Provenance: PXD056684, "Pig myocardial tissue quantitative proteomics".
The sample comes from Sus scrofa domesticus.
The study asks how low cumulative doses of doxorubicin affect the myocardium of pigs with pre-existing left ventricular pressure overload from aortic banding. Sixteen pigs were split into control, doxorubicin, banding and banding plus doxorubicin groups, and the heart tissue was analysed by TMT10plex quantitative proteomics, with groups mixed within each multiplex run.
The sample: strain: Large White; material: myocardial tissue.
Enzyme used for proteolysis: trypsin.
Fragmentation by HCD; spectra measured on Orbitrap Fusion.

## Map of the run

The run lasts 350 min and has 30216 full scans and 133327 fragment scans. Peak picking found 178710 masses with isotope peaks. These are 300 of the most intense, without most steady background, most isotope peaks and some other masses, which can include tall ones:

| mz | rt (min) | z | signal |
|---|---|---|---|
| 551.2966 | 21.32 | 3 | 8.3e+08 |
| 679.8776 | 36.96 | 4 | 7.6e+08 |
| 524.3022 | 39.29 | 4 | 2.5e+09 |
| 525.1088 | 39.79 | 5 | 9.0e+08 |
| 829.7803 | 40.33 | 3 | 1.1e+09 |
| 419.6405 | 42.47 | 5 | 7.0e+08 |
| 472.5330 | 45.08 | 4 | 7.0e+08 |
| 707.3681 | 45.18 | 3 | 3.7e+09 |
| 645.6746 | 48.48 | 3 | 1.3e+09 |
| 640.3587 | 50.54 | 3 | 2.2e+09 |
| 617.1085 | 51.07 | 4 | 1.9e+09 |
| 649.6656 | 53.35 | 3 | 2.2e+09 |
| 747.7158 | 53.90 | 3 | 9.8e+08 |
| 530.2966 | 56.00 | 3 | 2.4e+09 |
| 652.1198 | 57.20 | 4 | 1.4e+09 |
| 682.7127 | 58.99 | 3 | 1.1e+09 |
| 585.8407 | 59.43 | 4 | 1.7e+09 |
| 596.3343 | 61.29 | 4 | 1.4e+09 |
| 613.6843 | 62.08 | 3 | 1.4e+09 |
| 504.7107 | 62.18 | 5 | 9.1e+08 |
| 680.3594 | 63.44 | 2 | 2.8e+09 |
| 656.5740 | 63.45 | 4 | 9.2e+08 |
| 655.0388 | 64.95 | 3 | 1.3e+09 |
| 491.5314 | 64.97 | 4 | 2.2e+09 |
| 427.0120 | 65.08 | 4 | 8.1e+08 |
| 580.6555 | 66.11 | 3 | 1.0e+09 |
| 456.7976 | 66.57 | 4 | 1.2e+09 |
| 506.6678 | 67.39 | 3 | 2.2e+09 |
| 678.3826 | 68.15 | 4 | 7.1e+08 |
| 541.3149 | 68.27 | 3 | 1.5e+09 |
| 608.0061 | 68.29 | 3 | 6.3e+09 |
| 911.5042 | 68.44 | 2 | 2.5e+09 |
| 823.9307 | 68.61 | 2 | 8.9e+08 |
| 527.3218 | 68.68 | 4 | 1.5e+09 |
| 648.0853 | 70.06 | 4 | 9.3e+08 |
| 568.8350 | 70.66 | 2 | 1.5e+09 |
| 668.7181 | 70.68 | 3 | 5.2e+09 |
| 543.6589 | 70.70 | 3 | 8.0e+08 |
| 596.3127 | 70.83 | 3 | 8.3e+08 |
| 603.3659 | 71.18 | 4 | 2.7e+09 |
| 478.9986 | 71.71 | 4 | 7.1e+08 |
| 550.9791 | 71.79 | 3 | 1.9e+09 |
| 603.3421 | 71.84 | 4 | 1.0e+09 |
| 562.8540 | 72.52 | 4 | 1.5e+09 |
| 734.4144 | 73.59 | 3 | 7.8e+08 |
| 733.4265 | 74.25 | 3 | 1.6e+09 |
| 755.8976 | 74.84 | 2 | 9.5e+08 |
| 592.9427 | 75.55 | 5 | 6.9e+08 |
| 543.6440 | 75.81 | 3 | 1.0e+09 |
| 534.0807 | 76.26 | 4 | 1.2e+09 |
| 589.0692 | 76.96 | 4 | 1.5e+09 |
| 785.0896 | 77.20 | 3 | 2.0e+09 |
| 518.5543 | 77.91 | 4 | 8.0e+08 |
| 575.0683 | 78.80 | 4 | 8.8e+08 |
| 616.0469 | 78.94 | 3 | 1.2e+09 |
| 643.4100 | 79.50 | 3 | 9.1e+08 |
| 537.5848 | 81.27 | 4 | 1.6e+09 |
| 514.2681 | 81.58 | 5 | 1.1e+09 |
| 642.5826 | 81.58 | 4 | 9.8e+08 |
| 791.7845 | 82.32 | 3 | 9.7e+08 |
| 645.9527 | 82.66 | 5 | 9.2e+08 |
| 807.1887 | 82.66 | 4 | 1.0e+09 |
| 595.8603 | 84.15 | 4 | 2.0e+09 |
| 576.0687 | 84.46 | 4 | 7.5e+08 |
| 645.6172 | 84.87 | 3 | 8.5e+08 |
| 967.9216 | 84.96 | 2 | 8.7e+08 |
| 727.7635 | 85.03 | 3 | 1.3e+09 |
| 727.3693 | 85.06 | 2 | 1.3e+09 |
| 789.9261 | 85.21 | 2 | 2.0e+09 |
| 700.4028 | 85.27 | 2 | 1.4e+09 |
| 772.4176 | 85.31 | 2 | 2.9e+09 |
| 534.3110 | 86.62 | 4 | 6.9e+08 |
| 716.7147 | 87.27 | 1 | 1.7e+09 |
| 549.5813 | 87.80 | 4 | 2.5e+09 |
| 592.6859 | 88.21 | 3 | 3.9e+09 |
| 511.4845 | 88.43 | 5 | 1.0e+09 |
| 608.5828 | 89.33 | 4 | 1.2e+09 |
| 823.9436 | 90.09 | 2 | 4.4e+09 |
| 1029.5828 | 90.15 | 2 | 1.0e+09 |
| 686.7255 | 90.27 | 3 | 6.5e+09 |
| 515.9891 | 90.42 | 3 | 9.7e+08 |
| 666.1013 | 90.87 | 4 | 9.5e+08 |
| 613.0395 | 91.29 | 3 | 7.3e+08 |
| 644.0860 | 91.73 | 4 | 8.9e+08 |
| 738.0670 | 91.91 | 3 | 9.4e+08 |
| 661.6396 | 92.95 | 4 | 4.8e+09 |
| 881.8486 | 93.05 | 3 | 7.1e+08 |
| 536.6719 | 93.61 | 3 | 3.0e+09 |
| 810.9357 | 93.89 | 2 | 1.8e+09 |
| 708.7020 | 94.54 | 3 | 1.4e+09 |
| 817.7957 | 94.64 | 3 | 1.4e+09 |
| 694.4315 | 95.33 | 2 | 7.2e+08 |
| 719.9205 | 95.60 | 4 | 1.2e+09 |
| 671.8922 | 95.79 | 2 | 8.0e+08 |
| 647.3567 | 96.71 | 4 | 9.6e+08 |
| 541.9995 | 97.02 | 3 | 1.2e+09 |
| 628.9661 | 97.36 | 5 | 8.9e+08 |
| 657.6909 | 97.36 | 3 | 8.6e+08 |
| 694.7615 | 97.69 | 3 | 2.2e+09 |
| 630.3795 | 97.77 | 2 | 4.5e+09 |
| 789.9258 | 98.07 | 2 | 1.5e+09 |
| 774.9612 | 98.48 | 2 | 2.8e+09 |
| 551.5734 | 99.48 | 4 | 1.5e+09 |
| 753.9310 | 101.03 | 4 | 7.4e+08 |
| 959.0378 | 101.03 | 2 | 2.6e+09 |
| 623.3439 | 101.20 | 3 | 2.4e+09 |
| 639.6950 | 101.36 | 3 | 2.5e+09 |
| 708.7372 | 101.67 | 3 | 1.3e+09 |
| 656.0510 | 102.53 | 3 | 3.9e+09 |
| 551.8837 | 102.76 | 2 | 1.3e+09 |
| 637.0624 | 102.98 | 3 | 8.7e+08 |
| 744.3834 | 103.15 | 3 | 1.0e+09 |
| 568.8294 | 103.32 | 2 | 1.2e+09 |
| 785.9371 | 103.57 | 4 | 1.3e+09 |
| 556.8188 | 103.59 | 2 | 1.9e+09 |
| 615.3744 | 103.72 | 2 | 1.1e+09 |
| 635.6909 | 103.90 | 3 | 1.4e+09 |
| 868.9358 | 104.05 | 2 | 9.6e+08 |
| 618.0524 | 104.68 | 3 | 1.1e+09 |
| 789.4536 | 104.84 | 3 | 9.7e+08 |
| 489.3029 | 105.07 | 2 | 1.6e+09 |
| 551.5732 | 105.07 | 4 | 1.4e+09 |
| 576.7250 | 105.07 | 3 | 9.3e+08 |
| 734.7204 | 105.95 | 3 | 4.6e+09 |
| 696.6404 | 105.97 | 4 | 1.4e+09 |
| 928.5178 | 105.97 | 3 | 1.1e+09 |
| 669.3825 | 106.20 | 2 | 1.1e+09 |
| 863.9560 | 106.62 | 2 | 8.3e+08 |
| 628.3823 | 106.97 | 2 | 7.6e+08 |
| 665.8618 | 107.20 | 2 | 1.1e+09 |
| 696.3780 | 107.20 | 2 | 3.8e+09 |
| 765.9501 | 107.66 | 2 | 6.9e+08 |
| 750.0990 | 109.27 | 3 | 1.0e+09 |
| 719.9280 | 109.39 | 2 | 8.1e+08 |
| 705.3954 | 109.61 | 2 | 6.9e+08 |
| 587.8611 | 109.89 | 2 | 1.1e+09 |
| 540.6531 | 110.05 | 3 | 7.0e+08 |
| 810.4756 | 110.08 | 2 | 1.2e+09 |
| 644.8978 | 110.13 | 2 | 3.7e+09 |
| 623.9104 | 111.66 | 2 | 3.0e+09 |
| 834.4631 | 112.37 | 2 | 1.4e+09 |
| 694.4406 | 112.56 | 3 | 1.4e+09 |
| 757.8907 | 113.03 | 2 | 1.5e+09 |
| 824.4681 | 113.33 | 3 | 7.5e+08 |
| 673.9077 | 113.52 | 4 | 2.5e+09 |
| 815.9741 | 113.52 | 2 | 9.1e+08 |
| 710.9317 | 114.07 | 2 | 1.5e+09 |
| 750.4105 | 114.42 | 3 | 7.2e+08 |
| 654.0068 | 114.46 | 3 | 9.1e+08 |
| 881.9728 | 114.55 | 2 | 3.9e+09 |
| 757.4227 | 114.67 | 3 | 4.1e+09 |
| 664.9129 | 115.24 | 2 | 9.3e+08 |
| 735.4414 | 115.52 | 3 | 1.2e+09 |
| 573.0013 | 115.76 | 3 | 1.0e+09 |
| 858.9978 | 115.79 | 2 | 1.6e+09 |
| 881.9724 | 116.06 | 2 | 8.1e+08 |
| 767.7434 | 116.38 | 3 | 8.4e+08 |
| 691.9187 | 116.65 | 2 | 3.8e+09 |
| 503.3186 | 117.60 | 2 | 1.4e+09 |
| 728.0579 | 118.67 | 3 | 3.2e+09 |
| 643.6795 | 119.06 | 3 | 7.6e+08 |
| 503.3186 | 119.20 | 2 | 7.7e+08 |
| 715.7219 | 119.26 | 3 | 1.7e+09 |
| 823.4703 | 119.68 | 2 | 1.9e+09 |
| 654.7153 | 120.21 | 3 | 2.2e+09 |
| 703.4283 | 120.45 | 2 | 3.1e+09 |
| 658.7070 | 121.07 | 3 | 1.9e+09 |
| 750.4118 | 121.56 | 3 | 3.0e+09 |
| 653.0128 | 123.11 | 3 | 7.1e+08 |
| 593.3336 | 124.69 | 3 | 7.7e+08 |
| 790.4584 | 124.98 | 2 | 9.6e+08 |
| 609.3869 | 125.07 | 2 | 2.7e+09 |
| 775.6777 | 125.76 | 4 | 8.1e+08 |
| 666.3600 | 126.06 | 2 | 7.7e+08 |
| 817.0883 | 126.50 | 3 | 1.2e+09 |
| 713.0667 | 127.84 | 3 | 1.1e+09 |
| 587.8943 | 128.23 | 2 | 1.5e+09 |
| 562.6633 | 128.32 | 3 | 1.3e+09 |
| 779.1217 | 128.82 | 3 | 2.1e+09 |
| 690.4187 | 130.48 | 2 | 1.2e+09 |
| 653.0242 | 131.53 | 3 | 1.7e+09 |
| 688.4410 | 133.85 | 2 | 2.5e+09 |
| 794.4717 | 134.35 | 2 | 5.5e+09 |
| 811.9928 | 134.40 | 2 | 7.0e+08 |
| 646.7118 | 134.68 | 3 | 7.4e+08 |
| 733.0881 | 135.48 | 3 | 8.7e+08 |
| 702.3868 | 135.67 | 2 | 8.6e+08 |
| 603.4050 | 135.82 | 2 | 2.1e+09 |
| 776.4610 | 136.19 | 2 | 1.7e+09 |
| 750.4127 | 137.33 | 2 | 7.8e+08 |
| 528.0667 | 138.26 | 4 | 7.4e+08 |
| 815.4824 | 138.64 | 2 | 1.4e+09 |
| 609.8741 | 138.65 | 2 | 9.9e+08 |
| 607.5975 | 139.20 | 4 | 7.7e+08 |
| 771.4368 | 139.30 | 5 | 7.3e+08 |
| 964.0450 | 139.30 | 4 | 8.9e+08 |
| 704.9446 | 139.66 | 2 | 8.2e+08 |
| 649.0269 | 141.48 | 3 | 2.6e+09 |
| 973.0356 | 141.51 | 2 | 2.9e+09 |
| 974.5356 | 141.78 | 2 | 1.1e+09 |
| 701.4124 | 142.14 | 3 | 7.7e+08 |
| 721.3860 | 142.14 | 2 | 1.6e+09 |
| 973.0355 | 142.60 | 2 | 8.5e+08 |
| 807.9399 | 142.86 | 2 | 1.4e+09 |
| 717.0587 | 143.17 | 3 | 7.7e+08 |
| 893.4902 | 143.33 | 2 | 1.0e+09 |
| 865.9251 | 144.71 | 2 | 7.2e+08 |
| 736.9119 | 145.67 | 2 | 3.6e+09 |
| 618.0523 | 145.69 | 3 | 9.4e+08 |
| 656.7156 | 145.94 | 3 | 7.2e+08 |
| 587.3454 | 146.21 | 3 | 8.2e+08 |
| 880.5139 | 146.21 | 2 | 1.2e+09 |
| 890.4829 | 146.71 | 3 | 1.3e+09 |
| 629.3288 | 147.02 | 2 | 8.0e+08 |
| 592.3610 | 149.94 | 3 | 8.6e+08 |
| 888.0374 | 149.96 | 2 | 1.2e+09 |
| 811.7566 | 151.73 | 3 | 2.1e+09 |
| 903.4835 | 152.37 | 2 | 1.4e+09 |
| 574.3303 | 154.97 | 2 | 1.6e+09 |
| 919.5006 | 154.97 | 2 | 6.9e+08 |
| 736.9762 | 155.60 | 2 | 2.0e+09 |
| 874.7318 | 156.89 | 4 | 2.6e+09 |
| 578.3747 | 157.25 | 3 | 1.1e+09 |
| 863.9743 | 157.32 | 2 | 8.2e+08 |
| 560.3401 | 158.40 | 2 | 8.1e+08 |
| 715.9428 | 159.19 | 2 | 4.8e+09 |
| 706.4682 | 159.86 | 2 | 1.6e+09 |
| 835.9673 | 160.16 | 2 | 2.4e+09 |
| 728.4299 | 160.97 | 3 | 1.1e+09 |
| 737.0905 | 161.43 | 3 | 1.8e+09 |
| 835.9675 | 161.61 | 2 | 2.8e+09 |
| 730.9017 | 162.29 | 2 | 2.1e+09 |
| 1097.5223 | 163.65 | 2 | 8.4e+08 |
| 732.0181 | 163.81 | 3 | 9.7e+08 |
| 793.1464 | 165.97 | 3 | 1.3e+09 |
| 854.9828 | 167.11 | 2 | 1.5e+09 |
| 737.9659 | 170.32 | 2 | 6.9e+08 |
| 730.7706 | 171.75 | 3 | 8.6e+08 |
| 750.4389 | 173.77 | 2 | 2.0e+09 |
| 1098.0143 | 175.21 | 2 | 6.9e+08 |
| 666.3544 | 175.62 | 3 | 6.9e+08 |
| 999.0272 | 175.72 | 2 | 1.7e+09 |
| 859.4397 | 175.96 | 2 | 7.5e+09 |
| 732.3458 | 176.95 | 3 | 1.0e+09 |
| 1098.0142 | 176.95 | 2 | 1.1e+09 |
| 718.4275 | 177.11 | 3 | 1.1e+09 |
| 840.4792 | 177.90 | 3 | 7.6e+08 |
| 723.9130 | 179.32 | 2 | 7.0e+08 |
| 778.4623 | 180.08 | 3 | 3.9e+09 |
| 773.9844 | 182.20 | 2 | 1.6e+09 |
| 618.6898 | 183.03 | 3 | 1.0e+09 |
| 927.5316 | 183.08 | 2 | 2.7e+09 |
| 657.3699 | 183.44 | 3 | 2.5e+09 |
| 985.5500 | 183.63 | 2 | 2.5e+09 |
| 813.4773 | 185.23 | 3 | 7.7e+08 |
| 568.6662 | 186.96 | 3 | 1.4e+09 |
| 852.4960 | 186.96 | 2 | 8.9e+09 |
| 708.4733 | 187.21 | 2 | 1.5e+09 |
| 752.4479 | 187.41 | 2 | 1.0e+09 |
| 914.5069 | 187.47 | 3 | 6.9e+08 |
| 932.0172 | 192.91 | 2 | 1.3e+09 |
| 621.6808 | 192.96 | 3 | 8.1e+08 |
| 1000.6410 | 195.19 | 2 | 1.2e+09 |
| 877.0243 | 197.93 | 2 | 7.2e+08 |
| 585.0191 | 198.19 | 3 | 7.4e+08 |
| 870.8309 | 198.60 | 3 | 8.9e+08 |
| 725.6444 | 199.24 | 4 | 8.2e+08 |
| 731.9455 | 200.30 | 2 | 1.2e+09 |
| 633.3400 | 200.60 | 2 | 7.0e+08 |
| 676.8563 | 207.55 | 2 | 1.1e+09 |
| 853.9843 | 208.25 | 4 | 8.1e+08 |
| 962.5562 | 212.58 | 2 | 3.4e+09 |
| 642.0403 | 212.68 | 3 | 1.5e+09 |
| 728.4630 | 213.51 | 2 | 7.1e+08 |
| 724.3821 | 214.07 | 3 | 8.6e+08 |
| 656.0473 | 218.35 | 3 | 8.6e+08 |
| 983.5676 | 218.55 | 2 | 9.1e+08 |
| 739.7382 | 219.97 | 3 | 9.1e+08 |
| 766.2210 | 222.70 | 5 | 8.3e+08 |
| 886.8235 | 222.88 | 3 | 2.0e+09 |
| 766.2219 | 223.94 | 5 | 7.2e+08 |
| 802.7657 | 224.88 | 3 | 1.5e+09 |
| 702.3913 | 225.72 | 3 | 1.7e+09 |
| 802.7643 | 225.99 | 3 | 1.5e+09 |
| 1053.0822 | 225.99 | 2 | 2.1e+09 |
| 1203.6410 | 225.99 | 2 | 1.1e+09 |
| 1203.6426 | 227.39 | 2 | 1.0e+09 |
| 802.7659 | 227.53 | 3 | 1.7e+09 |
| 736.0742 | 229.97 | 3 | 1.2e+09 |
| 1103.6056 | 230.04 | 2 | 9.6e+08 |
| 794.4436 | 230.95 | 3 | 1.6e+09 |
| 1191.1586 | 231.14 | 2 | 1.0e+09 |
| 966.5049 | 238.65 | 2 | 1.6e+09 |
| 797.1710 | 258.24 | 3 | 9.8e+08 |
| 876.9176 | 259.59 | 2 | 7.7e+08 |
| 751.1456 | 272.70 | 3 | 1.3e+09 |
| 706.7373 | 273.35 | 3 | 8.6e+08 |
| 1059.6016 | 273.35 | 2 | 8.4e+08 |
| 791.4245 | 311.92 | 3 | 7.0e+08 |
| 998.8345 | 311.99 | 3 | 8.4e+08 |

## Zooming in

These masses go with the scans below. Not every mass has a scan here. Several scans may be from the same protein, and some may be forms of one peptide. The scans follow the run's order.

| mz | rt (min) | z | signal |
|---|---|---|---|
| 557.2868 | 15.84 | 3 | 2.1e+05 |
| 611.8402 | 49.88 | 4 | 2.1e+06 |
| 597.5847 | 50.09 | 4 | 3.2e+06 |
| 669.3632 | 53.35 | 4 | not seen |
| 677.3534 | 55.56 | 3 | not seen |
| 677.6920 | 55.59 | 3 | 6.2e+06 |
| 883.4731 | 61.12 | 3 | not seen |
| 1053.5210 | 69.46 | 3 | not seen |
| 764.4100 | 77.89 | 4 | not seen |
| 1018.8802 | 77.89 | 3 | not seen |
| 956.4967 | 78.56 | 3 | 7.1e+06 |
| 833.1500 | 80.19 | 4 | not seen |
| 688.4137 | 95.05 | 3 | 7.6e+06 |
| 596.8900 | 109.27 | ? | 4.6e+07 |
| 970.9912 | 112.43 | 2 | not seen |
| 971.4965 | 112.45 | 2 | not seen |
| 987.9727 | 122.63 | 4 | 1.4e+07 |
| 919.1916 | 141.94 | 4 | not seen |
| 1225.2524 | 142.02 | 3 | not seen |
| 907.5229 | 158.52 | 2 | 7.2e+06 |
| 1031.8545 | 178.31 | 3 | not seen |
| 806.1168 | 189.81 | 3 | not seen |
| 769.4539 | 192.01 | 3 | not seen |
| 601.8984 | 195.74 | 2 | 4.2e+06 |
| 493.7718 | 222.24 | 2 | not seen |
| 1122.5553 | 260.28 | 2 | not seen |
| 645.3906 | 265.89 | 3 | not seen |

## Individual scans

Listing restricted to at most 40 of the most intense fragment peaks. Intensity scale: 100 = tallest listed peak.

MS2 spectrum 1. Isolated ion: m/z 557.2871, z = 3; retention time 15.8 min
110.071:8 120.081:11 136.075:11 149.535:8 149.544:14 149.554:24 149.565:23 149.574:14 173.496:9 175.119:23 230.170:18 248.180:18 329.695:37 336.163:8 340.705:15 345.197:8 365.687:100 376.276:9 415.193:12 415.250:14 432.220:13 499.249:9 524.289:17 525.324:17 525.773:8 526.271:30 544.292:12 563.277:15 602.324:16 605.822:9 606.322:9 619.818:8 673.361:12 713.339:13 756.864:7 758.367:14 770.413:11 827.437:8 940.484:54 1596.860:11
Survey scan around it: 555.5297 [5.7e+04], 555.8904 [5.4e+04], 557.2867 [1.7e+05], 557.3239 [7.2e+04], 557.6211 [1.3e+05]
Candidate: [TMT6plex]-GDRGDP[Oxidation]GPAGLP[Oxidation]GSR
Assignment confidence: likely
Alternative assignments: nothing close
Fragment matches:
175.119 y1
432.220 y4
602.324 y6
673.361 y7
770.413 y8
827.437 y9
940.484 y10
365.687 b5++
499.249 b8++
563.277 b10++
619.818 b11++
415.193 y4-NH3
713.339 b5-NH3
230.170 whole tag

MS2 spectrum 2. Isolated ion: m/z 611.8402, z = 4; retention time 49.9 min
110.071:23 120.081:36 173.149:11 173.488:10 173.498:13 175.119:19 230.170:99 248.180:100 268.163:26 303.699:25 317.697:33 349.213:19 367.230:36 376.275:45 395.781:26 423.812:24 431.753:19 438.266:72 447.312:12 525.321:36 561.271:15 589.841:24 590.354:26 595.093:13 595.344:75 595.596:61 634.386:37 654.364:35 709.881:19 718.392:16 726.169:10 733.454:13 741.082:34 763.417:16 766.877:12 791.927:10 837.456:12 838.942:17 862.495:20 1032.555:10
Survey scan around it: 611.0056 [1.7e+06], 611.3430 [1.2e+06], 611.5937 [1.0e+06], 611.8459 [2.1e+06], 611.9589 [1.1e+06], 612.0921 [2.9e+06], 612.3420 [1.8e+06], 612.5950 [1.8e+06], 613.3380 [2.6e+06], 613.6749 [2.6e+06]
Candidate: [TMT6plex]-HAPVVEFQEEGSD[Carbamidomethyl]K[TMT6plex]K[TMT6plex]
Assignment confidence: toss-up
Alternative assignments: [TMT6plex]-HAPVVEFQEE[Carbamidomethyl]GSDK[TMT6plex]K[TMT6plex] - long shot
Positional isomers that this scan does not fully resolve.
Fragment matches, taking the likeliest candidate:
376.275 y1
525.321 y5++
589.841 y6++
654.364 y7++
718.392 y8++
791.927 y9++
367.230 b1
438.266 b2
268.163 b3++
634.386 b4
317.697 b4++
733.454 b5
862.495 b6
431.753 b6++
709.881 y8-NH3++
110.071 imm(H)
120.081 imm(F)
230.170 whole tag

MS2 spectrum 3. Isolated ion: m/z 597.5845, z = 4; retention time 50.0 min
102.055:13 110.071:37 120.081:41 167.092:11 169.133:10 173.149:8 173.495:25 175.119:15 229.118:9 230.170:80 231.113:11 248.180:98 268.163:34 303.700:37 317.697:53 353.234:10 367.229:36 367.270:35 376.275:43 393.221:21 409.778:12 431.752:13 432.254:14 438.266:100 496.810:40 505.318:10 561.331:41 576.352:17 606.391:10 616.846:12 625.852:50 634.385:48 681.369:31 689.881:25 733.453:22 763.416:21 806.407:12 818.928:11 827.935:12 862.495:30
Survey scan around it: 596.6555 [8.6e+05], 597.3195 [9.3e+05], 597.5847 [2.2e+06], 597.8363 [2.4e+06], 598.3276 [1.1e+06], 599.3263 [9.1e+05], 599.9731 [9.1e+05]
Candidate: [TMT6plex]-HAPVVEFQEEGSDK[TMT6plex]K[TMT6plex]
Assignment confidence: near certain
Alternative assignments: nothing close
Fragment matches:
376.275 y1
367.270 y2++
496.810 y5++
561.331 y6++
625.852 y7++
689.881 y8++
763.416 y9++
827.935 y10++
367.229 b1
438.266 b2
268.163 b3++
634.385 b4
317.697 b4++
733.453 b5
862.495 b6
431.752 b6++
616.846 y7-H2O++
681.369 y8-NH3++
818.928 y10-H2O++
606.391 a4
229.118 int VE
102.055 imm(E)
110.071 imm(H)
120.081 imm(F)
230.170 whole tag
432.254 b6++ 13C

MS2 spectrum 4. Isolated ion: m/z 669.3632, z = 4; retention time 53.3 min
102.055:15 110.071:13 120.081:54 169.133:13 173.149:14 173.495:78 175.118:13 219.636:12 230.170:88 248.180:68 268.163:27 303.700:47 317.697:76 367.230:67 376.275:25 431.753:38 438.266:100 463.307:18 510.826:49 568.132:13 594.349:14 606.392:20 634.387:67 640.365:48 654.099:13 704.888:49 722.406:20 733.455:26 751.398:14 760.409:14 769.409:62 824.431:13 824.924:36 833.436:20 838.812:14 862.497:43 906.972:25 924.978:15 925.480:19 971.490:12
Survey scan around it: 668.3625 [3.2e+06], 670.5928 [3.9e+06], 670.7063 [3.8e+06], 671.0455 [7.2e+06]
Against scan 3, this peptide measures about 287.11 Da heavier. The peaks in common include scan 3's b1, b2, b3++, b4, b4++, b5, b6 and b6++. Moved by the same mass, divided by the ion's charge: that scan's y2++ to 510.826 (y5++ here), y5++ to 640.365 (y8++ here), y6++ to 704.888 (y9++ here), y7++ to 769.409 (y10++ here), y8++ to 833.436 (y11++ here).
Candidate: [TMT6plex]-HAPVVEFQEEGSDK[TMT6plex]K[TMT6plex]GTE
Assignment confidence: near certain
Alternative assignments: nothing close
Fragment matches:
510.826 y5++
640.365 y8++
704.888 y9++
769.409 y10++
833.436 y11++
906.972 y12++
971.490 y13++
367.230 b1
438.266 b2
219.636 b2++
268.163 b3++
634.387 b4
317.697 b4++
733.455 b5
862.497 b6
431.753 b6++
760.409 y10-H2O++
824.431 y11-H2O++
824.924 y11-NH3++
606.392 a4
102.055 imm(E)
110.071 imm(H)
120.081 imm(F)
230.170 whole tag

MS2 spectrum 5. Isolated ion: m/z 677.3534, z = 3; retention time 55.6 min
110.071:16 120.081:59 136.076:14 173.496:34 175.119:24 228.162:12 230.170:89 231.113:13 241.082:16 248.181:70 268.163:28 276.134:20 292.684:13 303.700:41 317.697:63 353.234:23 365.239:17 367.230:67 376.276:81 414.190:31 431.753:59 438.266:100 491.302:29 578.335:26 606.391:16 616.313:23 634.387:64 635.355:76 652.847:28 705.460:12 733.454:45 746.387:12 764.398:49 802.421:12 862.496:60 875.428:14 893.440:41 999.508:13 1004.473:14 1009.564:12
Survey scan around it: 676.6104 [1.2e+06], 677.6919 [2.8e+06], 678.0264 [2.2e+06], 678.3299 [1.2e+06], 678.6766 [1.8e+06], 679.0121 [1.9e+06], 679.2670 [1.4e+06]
Relative to scan 3, the neutral mass is about 357.27 Da lighter. Shared peaks include scan 3's b2, b3++, b4, b4++, b5, b6, b6++ and y1.
Candidate: [TMT6plex]-HAPVVEFQEEGSDK[TMT6plex]
Assignment confidence: very likely
Alternative assignments: nothing close
Fragment matches:
376.276 y1
491.302 y2
578.335 y3
635.355 y4
764.398 y5
893.440 y6
367.230 b1
438.266 b2
268.163 b3++
634.387 b4
317.697 b4++
733.454 b5
862.496 b6
431.753 b6++
1009.564 b7
746.387 y5-H2O
875.428 y6-H2O
1004.473 y7-NH3
606.391 a4
705.460 a5
276.134 int FQ
110.071 imm(H)
120.081 imm(F)
230.170 whole tag

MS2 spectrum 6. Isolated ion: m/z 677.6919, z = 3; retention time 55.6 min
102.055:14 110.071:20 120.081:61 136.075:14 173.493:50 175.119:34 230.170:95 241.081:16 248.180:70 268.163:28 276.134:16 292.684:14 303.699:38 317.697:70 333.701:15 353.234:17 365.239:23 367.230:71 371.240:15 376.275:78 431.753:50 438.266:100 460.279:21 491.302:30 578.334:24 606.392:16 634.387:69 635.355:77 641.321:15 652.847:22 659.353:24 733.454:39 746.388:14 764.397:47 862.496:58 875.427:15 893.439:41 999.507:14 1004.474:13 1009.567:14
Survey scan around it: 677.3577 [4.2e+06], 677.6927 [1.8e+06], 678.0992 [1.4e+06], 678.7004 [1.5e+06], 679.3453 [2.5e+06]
Candidate: [TMT6plex]-HAPVVEFQEEGSDK[TMT6plex] at M+1
Assignment confidence: near certain
Alternative assignments: nothing close
Fragment matches:
376.275 y1
491.302 y2
578.334 y3
635.355 y4
764.397 y5
893.439 y6
367.230 b1
438.266 b2
268.163 b3++
634.387 b4
317.697 b4++
733.454 b5
862.496 b6
431.753 b6++
1009.567 b7
746.388 y5-H2O
875.427 y6-H2O
1004.474 y7-NH3
606.392 a4
276.134 int FQ
102.055 imm(E)
110.071 imm(H)
120.081 imm(F)
230.170 whole tag

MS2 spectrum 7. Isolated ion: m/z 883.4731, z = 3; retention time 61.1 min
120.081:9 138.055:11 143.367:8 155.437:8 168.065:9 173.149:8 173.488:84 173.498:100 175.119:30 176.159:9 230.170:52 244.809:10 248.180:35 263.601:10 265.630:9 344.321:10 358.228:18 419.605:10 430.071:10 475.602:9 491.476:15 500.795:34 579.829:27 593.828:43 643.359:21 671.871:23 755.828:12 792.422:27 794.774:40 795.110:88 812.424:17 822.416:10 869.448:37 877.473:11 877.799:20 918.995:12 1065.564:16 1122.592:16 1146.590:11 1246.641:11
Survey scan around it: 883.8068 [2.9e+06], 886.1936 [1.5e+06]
Candidate: [TMT6plex]-GAP[Oxidation]GK[TMT6plex]DGEVGPSGPVGPP[Oxidation]GLAGER
Assignment confidence: long shot
Alternative assignments: nothing close
Fragment matches:
175.119 y1
812.424 y8
869.448 y9
1065.564 y11
1122.592 y12
358.228 b2
500.795 b6++
593.828 b8++
643.359 b9++
671.871 b10++
792.422 b13++
918.995 b16++
877.473 precursor-H2O+++
877.799 precursor-NH3+++
230.170 whole tag

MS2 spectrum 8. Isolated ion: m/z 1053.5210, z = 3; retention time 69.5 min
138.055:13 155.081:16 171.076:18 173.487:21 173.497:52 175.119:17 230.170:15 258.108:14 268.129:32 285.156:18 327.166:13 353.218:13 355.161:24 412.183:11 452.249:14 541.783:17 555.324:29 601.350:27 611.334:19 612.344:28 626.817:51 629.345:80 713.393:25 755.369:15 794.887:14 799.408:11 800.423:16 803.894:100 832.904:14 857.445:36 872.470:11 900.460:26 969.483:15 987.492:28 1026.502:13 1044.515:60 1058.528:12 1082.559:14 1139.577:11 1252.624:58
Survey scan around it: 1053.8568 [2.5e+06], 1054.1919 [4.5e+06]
Candidate: [TMT6plex]-GPTGSP[Oxidation]GTSGPP[Oxidation]GLAGPP[Oxidation]GSP[Oxidation]GPQGSTGPP[Oxidation]GIR
Assignment confidence: likely
Alternative assignments: nothing close
Fragment matches:
175.119 y1
555.324 y5
612.344 y6
713.393 y7
800.423 y8
857.445 y9
1082.559 y11
541.783 y11++
1139.577 y12
1252.624 y13
626.817 y13++
755.369 y16++
803.894 y17++
629.345 b5
799.408 b7
900.460 b8
987.492 b9
1044.515 b10
794.887 y17-H2O++
611.334 b5-H2O
969.483 b9-H2O
1026.502 b10-H2O
601.350 a5
872.470 a8
155.081 int GP
171.076 int P[Oxidation]G
258.108 int GSP[Oxidation]
268.129 int GPP[Oxidation]
355.161 int SGPP[Oxidation]
452.249 int PP[Oxidation]GLA
230.170 whole tag

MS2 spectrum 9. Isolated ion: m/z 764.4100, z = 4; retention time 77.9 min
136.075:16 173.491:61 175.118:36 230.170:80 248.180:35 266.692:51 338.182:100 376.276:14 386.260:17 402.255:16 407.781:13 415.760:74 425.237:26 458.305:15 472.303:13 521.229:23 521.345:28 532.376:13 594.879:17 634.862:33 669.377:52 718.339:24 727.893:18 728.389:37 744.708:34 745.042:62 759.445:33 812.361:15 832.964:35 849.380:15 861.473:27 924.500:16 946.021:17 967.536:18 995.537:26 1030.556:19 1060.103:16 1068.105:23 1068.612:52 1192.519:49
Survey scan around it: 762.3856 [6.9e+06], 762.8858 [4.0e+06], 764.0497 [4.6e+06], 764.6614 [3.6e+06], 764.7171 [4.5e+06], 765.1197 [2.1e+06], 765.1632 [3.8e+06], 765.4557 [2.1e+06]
Candidate: [TMT6plex]-VGP[Oxidation]P[Oxidation]GPTGAP[Oxidation]GPAGPLGEP[Oxidation]GK[TMT6plex]EGPP[Oxidation]GLR
Assignment confidence: long shot
Alternative assignments: nothing close
Fragment matches:
175.118 y1
634.862 y10++
727.893 y12++
832.964 y14++
861.473 y15++
1030.556 y19++
386.260 b2
669.377 b5
924.500 b8
995.537 b9
967.536 a9
230.170 whole tag

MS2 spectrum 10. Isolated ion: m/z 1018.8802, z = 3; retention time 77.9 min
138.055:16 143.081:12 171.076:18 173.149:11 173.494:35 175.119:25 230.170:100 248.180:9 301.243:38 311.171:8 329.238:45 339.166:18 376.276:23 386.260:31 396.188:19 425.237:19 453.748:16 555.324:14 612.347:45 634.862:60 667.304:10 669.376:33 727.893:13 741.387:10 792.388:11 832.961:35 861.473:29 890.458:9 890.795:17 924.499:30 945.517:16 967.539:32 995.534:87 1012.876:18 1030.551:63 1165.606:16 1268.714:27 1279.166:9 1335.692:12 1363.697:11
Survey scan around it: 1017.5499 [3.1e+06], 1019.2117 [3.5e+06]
Candidate: [TMT6plex]-VGP[Oxidation]P[Oxidation]GPTGAP[Oxidation]GPAGPLGEP[Oxidation]GK[TMT6plex]EGPP[Oxidation]GLR
Assignment confidence: likely
Alternative assignments: nothing close
Fragment matches:
175.119 y1
555.324 y5
741.387 y7
1268.714 y10
634.862 y10++
727.893 y12++
832.961 y14++
861.473 y15++
945.517 y17++
1030.551 y19++
890.458 y26+++
1363.697 y27++
329.238 b1
386.260 b2
669.376 b5
924.499 b8
995.534 b9
1165.606 b11
301.243 a1
967.539 a9
1012.876 precursor-H2O+++
143.081 int GP[Oxidation]-CO
171.076 int GP[Oxidation]
339.166 int AP[Oxidation]GP
396.188 int P[Oxidation]GPAG
230.170 whole tag
890.795 y26+++ 13C

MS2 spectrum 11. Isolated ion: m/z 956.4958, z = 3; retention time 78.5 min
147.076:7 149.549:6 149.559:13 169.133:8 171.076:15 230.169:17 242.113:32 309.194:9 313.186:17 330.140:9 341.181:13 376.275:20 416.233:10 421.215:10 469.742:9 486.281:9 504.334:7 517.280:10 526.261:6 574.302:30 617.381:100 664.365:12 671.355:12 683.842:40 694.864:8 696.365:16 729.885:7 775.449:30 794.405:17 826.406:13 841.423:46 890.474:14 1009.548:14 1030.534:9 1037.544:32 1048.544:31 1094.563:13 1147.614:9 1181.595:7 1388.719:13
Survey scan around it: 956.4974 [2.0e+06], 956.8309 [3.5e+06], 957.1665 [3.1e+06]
Candidate: [TMT6plex]-GETGPP[Oxidation]GPVGSQGLP[Oxidation]GAVGTDGTP[Oxidation]GAK[TMT6plex]
Assignment confidence: likely
Alternative assignments: nothing close
Fragment matches:
376.275 y1
504.334 y3
617.381 y4
309.194 y4++
775.449 y6
890.474 y7
1048.544 y9
1147.614 y10
1388.719 y13
694.864 y13++
416.233 b2
517.280 b3
574.302 b4
671.355 b5
841.423 b7
1037.544 b9
1094.563 b10
1181.595 b11
1030.534 y9-H2O
1009.548 a9
171.076 int P[Oxidation]G
242.113 int P[Oxidation]GA
330.140 int GSQG
341.181 int PVGS
526.261 int PVGSQG
230.169 whole tag

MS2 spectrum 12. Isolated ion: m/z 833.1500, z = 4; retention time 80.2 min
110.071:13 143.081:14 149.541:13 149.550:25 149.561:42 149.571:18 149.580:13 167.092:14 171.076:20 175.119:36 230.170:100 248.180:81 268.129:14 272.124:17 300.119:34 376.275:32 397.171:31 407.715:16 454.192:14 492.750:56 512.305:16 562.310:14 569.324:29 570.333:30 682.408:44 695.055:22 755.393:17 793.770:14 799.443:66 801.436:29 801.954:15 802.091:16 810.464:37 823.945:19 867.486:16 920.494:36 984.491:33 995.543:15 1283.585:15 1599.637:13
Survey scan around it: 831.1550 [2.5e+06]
Candidate: [TMT6plex]-GPQGLQGQQGGAGPMGPP[Oxidation]GEP[Oxidation]GEP[Oxidation]GP[Oxidation]MGPIGAR
Assignment confidence: long shot
Alternative assignments: [TMT6plex]-GPQGLQGQQGGAGP[Oxidation]MGPPGEP[Oxidation]GEP[Oxidation]GPM[Oxidation]GPIGAR - long shot; [TMT6plex]-GPQGLQGQQGGAGPM[Oxidation]GPPGEP[Oxidation]GEP[Oxidation]GP[Oxidation]MGPIGAR - long shot
Positional isomers that this scan does not fully resolve.
Fragment matches, taking the likeliest candidate:
175.119 y1
570.333 y6
407.715 y8++
984.491 y10
492.750 y10++
512.305 b3
569.324 b4
682.408 b5
810.464 b6
867.486 b7
995.543 b8
268.129 int GPP[Oxidation]
300.119 int P[Oxidation]GE
397.171 int PP[Oxidation]GE
230.170 whole tag

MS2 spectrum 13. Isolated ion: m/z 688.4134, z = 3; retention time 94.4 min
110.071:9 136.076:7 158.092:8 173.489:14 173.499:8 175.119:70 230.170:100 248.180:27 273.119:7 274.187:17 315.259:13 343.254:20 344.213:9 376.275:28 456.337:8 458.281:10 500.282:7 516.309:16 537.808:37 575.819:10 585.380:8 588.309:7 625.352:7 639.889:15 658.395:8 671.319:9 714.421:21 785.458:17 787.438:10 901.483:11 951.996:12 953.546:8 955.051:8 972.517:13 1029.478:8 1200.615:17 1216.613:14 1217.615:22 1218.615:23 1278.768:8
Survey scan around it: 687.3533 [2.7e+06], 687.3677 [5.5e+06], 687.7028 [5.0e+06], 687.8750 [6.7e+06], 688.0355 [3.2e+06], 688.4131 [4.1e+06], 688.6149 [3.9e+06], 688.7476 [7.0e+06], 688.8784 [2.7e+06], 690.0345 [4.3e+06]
Candidate: [TMT6plex]-IIEEAPGPGIK[TMT6plex]PEVR
Assignment confidence: near certain
Alternative assignments: nothing close
Fragment matches:
175.119 y1
274.187 y2
500.282 y4
1278.768 y10
639.889 y10++
343.254 b1
456.337 b2
585.380 b3
714.421 b4
785.458 b5
158.092 y1-NH3
315.259 a1
230.170 whole tag

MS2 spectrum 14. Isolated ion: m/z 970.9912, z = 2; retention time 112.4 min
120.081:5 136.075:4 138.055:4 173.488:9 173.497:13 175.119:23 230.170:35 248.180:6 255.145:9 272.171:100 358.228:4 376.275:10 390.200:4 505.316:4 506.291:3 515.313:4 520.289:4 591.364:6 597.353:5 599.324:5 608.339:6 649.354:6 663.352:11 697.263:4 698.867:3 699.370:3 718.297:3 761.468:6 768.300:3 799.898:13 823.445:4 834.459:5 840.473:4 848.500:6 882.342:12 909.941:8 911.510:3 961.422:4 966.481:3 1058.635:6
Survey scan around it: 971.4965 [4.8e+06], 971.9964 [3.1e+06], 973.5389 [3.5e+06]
Candidate: [TMT6plex]-QC[Carbamidomethyl]VNDDVMMIEK[TMT6plex] at M+1
Assignment confidence: toss-up
Alternative assignments: nothing close
Fragment matches:
376.275 y1
505.316 y2
358.228 b1
961.422 b6
599.324 b3-H2O
230.170 whole tag

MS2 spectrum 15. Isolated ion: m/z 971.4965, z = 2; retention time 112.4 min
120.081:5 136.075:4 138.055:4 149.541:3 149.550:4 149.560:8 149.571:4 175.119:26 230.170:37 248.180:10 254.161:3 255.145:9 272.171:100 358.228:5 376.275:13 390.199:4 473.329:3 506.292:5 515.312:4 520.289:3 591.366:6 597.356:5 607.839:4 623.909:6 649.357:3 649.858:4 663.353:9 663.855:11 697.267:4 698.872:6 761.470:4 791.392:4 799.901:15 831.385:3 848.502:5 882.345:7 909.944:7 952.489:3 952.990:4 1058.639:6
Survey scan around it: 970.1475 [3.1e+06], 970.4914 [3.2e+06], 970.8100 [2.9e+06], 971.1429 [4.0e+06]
Candidate: [TMT6plex]-QC[Carbamidomethyl]VNDDVMMIEK[TMT6plex] at M+2
Assignment confidence: long shot
Alternative assignments: [TMT6plex]-C[Carbamidomethyl]QRYHSSPRAPTPR - long shot
More than one peptide fits the precursor and some of the fragments.
Fragment matches, taking the likeliest candidate:
376.275 y1
358.228 b1
230.170 whole tag

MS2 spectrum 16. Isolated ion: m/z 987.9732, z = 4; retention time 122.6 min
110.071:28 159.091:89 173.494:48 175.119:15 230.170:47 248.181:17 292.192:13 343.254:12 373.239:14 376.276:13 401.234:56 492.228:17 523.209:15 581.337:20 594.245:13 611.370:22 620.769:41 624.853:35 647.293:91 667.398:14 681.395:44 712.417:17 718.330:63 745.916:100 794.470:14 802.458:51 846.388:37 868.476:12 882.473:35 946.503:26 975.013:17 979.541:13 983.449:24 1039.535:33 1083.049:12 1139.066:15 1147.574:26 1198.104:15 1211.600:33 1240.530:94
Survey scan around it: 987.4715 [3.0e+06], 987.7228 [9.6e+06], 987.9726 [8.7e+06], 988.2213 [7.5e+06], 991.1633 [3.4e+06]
Candidate: [TMT6plex]-FSDEGDSDSALDSVSPC[Carbamidomethyl]PSSPK[TMT6plex]QIHLDVDNDR at M+1
Assignment confidence: toss-up
Alternative assignments: nothing close
Fragment matches:
175.119 y1
846.388 y7
983.449 y8
492.228 y8++
1147.574 y18++
1240.530 b10
1139.066 y18-NH3++
110.071 imm(H)
230.170 whole tag

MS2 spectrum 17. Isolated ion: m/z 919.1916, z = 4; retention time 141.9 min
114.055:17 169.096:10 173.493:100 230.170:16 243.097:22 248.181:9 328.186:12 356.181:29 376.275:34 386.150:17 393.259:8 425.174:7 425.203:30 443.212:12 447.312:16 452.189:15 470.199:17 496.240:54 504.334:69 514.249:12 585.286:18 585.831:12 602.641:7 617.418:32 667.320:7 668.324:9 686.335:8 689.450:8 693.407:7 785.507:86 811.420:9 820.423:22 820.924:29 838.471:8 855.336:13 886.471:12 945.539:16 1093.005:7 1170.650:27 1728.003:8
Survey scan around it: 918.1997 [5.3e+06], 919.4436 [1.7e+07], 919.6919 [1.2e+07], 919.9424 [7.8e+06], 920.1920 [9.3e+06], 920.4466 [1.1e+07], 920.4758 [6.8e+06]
Candidate: [Acetyl]-AELSAATQSPSVSSSSGAESSAPGGGGGSPGAC[Carbamidomethyl]PALGAK[TMT6plex]
Assignment confidence: very likely
Alternative assignments: nothing close
Fragment matches:
376.275 y1
447.312 y2
504.334 y3
617.418 y4
785.507 y6
393.259 y6++
945.539 y7
1170.650 y10
585.831 y10++
820.423 y17++
114.055 b1
243.097 b2
356.181 b3
443.212 b4
514.249 b5
585.286 b6
686.335 b7
811.420 y17-H2O++
425.203 b4-H2O
496.240 b5-H2O
668.324 b7-H2O
328.186 a3
169.096 int AP
386.150 int PGAC[Carbamidomethyl]
230.170 whole tag
820.924 y17++ 13C

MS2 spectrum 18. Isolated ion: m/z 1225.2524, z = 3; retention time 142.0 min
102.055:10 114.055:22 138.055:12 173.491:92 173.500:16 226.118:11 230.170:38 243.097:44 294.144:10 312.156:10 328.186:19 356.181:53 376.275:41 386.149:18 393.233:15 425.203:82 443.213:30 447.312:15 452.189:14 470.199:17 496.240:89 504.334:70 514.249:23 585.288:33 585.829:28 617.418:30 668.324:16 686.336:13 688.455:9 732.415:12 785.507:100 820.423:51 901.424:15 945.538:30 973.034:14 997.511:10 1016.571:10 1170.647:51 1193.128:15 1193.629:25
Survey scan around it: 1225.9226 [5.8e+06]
Same neutral mass as scan 17, at another charge and at about the same time. Recurring here: scan 17's y2, y3, y4, y6, y7, y10, y10++ and y17++.
Candidate: [Acetyl]-AELSAATQSPSVSSSSGAESSAPGGGGGSPGAC[Carbamidomethyl]PALGAK[TMT6plex]
Assignment confidence: very likely
Alternative assignments: nothing close
Fragment matches:
376.275 y1
447.312 y2
504.334 y3
617.418 y4
688.455 y5
785.507 y6
945.538 y7
1016.571 y8
1170.647 y10
585.829 y10++
820.423 y17++
114.055 b1
243.097 b2
356.181 b3
443.213 b4
514.249 b5
585.288 b6
686.336 b7
901.424 b9
425.203 b4-H2O
496.240 b5-H2O
668.324 b7-H2O
328.186 a3
226.118 int APG
386.149 int PGAC[Carbamidomethyl]
102.055 imm(E)
230.170 whole tag

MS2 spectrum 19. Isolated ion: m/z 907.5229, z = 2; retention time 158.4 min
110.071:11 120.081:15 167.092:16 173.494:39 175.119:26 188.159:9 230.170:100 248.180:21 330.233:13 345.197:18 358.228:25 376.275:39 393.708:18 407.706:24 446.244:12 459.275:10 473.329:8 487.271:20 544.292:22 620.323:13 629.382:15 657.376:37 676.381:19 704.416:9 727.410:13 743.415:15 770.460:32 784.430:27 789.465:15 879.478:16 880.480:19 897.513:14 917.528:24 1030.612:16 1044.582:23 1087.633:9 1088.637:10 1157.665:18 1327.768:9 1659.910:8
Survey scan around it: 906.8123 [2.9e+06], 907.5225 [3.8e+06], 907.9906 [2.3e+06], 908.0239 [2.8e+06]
Candidate: [TMT6plex]-QEGIIFIGPPSSAIR
Assignment confidence: near certain
Alternative assignments: nothing close
Fragment matches:
175.119 y1
727.410 y7
784.430 y8
897.513 y9
1044.582 y10
1157.665 y11
1327.768 y13
358.228 b1
487.271 b2
544.292 b3
657.376 b4
770.460 b5
917.528 b6
1030.612 b7
1087.633 b8
880.480 y9-NH3
330.233 a1
459.275 a2
629.382 a4
120.081 imm(F)
230.170 whole tag
1088.637 b8 13C

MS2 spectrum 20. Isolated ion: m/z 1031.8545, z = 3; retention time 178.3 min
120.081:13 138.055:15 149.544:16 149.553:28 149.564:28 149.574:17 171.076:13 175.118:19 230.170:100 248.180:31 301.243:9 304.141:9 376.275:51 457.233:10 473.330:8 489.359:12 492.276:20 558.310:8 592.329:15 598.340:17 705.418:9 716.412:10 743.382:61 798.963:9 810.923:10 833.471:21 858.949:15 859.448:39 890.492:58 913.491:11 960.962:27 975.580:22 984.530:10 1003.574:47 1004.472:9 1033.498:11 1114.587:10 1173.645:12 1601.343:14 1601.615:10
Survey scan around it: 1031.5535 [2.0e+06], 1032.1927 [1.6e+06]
Candidate: [TMT6plex]-GFTGLQGLP[Oxidation]GPP[Oxidation]GPNGEQGSAGIP[Oxidation]GPFGPR
Assignment confidence: long shot
Alternative assignments: nothing close
Fragment matches:
175.118 y1
743.382 y7
913.491 y9
984.530 y10
960.962 y20++
592.329 b4
705.418 b5
833.471 b6
890.492 b7
1003.574 b8
1173.645 b10
975.580 a8
120.081 imm(F)
230.170 whole tag

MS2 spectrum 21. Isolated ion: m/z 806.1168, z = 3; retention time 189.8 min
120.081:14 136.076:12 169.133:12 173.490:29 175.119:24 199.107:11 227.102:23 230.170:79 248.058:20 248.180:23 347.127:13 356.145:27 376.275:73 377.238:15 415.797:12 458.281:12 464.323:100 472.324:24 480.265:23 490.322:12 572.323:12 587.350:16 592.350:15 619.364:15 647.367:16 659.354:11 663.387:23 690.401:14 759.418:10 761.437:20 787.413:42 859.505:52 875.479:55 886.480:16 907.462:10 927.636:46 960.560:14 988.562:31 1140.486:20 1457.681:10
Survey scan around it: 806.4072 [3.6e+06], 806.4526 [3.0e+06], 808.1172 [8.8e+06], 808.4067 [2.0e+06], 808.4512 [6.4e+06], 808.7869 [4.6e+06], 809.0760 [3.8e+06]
Candidate: [TMT6plex]-SYPIANIPEELTPVATDK[TMT6plex]
Assignment confidence: near certain
Alternative assignments: nothing close
Fragment matches:
376.275 y1
592.350 y3
663.387 y4
859.505 y6
960.560 y7
480.265 b2
690.401 b4
761.437 b5
875.479 b6
988.562 b7
356.145 int PEE
136.076 imm(Y)
230.170 whole tag

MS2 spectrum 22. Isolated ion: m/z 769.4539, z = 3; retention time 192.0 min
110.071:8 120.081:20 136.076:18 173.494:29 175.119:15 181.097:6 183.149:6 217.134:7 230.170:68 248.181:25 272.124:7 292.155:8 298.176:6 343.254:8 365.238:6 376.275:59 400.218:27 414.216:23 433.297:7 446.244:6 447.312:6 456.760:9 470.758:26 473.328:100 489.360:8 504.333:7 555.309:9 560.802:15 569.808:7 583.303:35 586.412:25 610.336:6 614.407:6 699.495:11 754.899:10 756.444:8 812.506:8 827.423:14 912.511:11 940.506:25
Candidate: [TMT6plex]-ESHPFLPTVVDGVLLPK[TMT6plex]
Assignment confidence: near certain
Alternative assignments: nothing close
Fragment matches:
376.275 y1
473.328 y2
586.412 y3
699.495 y4
446.244 b2
583.303 b3
292.155 b3++
827.423 b5
414.216 b5++
940.506 b6
470.758 b6++
569.808 b8++
754.899 b12++
560.802 b8-H2O++
610.336 b9-H2O++
555.309 a3
912.511 a6
272.124 int VDG
298.176 int PTV
110.071 imm(H)
120.081 imm(F)
230.170 whole tag

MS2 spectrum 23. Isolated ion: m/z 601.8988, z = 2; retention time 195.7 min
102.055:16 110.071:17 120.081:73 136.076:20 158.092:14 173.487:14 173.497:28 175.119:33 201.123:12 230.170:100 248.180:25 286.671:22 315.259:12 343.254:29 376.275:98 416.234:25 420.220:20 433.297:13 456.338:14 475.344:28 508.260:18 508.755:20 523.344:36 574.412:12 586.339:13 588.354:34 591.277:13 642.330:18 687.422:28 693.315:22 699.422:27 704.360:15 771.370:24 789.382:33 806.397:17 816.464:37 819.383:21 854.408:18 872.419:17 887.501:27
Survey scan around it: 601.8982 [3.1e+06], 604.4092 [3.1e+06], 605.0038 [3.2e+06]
Candidate: no reliable match

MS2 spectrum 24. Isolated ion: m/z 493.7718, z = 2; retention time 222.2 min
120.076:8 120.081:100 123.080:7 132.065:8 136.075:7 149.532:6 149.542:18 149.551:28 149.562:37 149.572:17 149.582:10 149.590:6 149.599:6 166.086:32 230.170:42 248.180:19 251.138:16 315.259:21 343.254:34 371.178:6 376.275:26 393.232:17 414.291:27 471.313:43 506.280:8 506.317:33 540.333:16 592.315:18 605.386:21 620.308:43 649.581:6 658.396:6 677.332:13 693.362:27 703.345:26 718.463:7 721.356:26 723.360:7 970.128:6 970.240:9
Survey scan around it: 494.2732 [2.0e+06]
Candidate: no confident match

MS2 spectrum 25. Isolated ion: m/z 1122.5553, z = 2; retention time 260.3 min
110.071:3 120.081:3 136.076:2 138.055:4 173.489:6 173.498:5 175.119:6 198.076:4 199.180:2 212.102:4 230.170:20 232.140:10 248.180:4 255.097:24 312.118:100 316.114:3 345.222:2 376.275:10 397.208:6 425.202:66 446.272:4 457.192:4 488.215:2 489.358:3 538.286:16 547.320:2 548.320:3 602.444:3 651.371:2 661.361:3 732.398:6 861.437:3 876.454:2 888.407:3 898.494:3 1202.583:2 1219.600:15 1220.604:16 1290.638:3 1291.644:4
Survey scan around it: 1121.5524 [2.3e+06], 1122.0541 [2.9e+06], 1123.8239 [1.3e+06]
Candidate: not identified

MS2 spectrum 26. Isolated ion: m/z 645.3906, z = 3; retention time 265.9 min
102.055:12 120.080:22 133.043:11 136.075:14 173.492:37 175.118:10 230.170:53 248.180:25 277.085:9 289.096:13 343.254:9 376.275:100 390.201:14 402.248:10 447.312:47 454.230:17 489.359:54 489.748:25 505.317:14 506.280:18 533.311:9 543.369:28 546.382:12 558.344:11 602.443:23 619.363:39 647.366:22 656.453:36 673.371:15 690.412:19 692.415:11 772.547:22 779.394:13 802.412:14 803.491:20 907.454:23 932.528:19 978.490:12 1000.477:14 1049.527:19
Candidate: [TMT6plex]-EFLC[Carbamidomethyl]QAALGLILK[TMT6plex]
Assignment confidence: near certain
Alternative assignments: nothing close
Fragment matches:
376.275 y1
489.359 y2
602.443 y3
772.547 y5
506.280 b2
619.363 b3
779.394 b4
907.454 b5
978.490 b6
1049.527 b7
102.055 imm(E)
120.080 imm(F)
133.043 imm(C(cam))
230.170 whole tag
Likely also present: [TMT6plex]-TVLIM[Oxidation]ELINNVAK[TMT6plex]/3 at m/z 644.73, with y2 447.312, b3 543.369, y3 546.382, b4 656.453, b5 803.491, b6 932.528

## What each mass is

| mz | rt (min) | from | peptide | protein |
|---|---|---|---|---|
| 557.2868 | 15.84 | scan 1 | [TMT6plex]-GDRGDP[Oxidation]GPAGLP[Oxidation]GSR (uncertain) | COL5A2, if the peptide is right |
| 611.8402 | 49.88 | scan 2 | [TMT6plex]-HAPVVEFQEEGSD[Carbamidomethyl]K[TMT6plex]K[TMT6plex] (uncertain) | Methylcrotonoyl-CoA carboxylase subunit alpha, mitochondrial (A0A480XAB2), if the peptide is right |
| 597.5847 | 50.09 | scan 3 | [TMT6plex]-HAPVVEFQEEGSDK[TMT6plex]K[TMT6plex] | Methylcrotonoyl-CoA carboxylase subunit alpha, mitochondrial (A0A480XAB2) |
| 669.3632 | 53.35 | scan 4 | [TMT6plex]-HAPVVEFQEEGSDK[TMT6plex]K[TMT6plex]GTE | Methylcrotonoyl-CoA carboxylase subunit alpha, mitochondrial (A0A480XAB2) |
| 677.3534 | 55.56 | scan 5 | [TMT6plex]-HAPVVEFQEEGSDK[TMT6plex] | Methylcrotonoyl-CoA carboxylase subunit alpha, mitochondrial (A0A480XAB2) |
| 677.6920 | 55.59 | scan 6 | [TMT6plex]-HAPVVEFQEEGSDK[TMT6plex] at M+1 | Methylcrotonoyl-CoA carboxylase subunit alpha, mitochondrial (A0A480XAB2) |
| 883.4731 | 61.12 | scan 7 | [TMT6plex]-GAP[Oxidation]GK[TMT6plex]DGEVGPSGPVGPP[Oxidation]GLAGER (only a guess) | COL5A2, if the peptide is right |
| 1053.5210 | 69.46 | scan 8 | [TMT6plex]-GPTGSP[Oxidation]GTSGPP[Oxidation]GLAGPP[Oxidation]GSP[Oxidation]GPQGSTGPP[Oxidation]GIR (uncertain) | COL5A2, if the peptide is right |
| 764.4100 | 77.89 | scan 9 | [TMT6plex]-VGP[Oxidation]P[Oxidation]GPTGAP[Oxidation]GPAGPLGEP[Oxidation]GK[TMT6plex]EGPP[Oxidation]GLR (only a guess) | COL5A2, if the peptide is right |
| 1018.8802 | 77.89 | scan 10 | [TMT6plex]-VGP[Oxidation]P[Oxidation]GPTGAP[Oxidation]GPAGPLGEP[Oxidation]GK[TMT6plex]EGPP[Oxidation]GLR (uncertain) | COL5A2, if the peptide is right |
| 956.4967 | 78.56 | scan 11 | [TMT6plex]-GETGPP[Oxidation]GPVGSQGLP[Oxidation]GAVGTDGTP[Oxidation]GAK[TMT6plex] (uncertain) | COL5A2, if the peptide is right |
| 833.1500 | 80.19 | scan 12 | [TMT6plex]-GPQGLQGQQGGAGPMGPP[Oxidation]GEP[Oxidation]GEP[Oxidation]GP[Oxidation]MGPIGAR (only a guess) | COL5A2, if the peptide is right |
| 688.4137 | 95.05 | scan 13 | [TMT6plex]-IIEEAPGPGIK[TMT6plex]PEVR | Methylcrotonoyl-CoA carboxylase subunit alpha, mitochondrial (A0A480XAB2) |
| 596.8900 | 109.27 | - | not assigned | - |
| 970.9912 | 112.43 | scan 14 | [TMT6plex]-QC[Carbamidomethyl]VNDDVMMIEK[TMT6plex] at M+1 (uncertain) | Methylcrotonoyl-CoA carboxylase subunit alpha, mitochondrial (A0A480XAB2), if the peptide is right |
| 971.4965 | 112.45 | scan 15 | [TMT6plex]-QC[Carbamidomethyl]VNDDVMMIEK[TMT6plex] at M+2 (only a guess) | Methylcrotonoyl-CoA carboxylase subunit alpha, mitochondrial (A0A480XAB2), if the peptide is right |
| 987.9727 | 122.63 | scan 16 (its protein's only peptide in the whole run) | [TMT6plex]-FSDEGDSDSALDSVSPC[Carbamidomethyl]PSSPK[TMT6plex]QIHLDVDNDR at M+1 (uncertain) | DLC1, if the peptide is right (rests on one peptide) |
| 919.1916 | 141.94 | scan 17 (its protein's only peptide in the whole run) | [Acetyl]-AELSAATQSPSVSSSSGAESSAPGGGGGSPGAC[Carbamidomethyl]PALGAK[TMT6plex] | Reticulon (A0A4X1VI57) (rests on one peptide) |
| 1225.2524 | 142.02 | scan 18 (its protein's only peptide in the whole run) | [Acetyl]-AELSAATQSPSVSSSSGAESSAPGGGGGSPGAC[Carbamidomethyl]PALGAK[TMT6plex] | Reticulon (A0A4X1VI57) (rests on one peptide) |
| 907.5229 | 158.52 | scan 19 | [TMT6plex]-QEGIIFIGPPSSAIR | Methylcrotonoyl-CoA carboxylase subunit alpha, mitochondrial (A0A480XAB2) |
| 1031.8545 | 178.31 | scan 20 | [TMT6plex]-GFTGLQGLP[Oxidation]GPP[Oxidation]GPNGEQGSAGIP[Oxidation]GPFGPR (only a guess) | COL5A2, if the peptide is right |
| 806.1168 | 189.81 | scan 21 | [TMT6plex]-SYPIANIPEELTPVATDK[TMT6plex] | Liver carboxylesterase (Q29550) |
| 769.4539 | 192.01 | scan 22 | [TMT6plex]-ESHPFLPTVVDGVLLPK[TMT6plex] | Liver carboxylesterase (Q29550) |
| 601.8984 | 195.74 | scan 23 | not assigned | - |
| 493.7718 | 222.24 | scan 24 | not assigned | - |
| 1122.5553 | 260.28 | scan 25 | not assigned | - |
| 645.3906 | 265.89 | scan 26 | [TMT6plex]-EFLC[Carbamidomethyl]QAALGLILK[TMT6plex] | Methylcrotonoyl-CoA carboxylase subunit alpha, mitochondrial (A0A480XAB2) |

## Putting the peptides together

- Scans 3, 4, 5, 6, 13, 19 and 26: 6 peptides of Methylcrotonoyl-CoA carboxylase subunit alpha, mitochondrial (A0A480XAB2). These scans cover residues 106-120, 247-261, 468-480 and 670-687 of its 687 residues. Scans 2, 14 and 15 may belong here too.
- Scans 21 and 22: 2 peptides of Liver carboxylesterase (Q29550). These scans cover residues 314-330 and 384-401 of its 566 residues.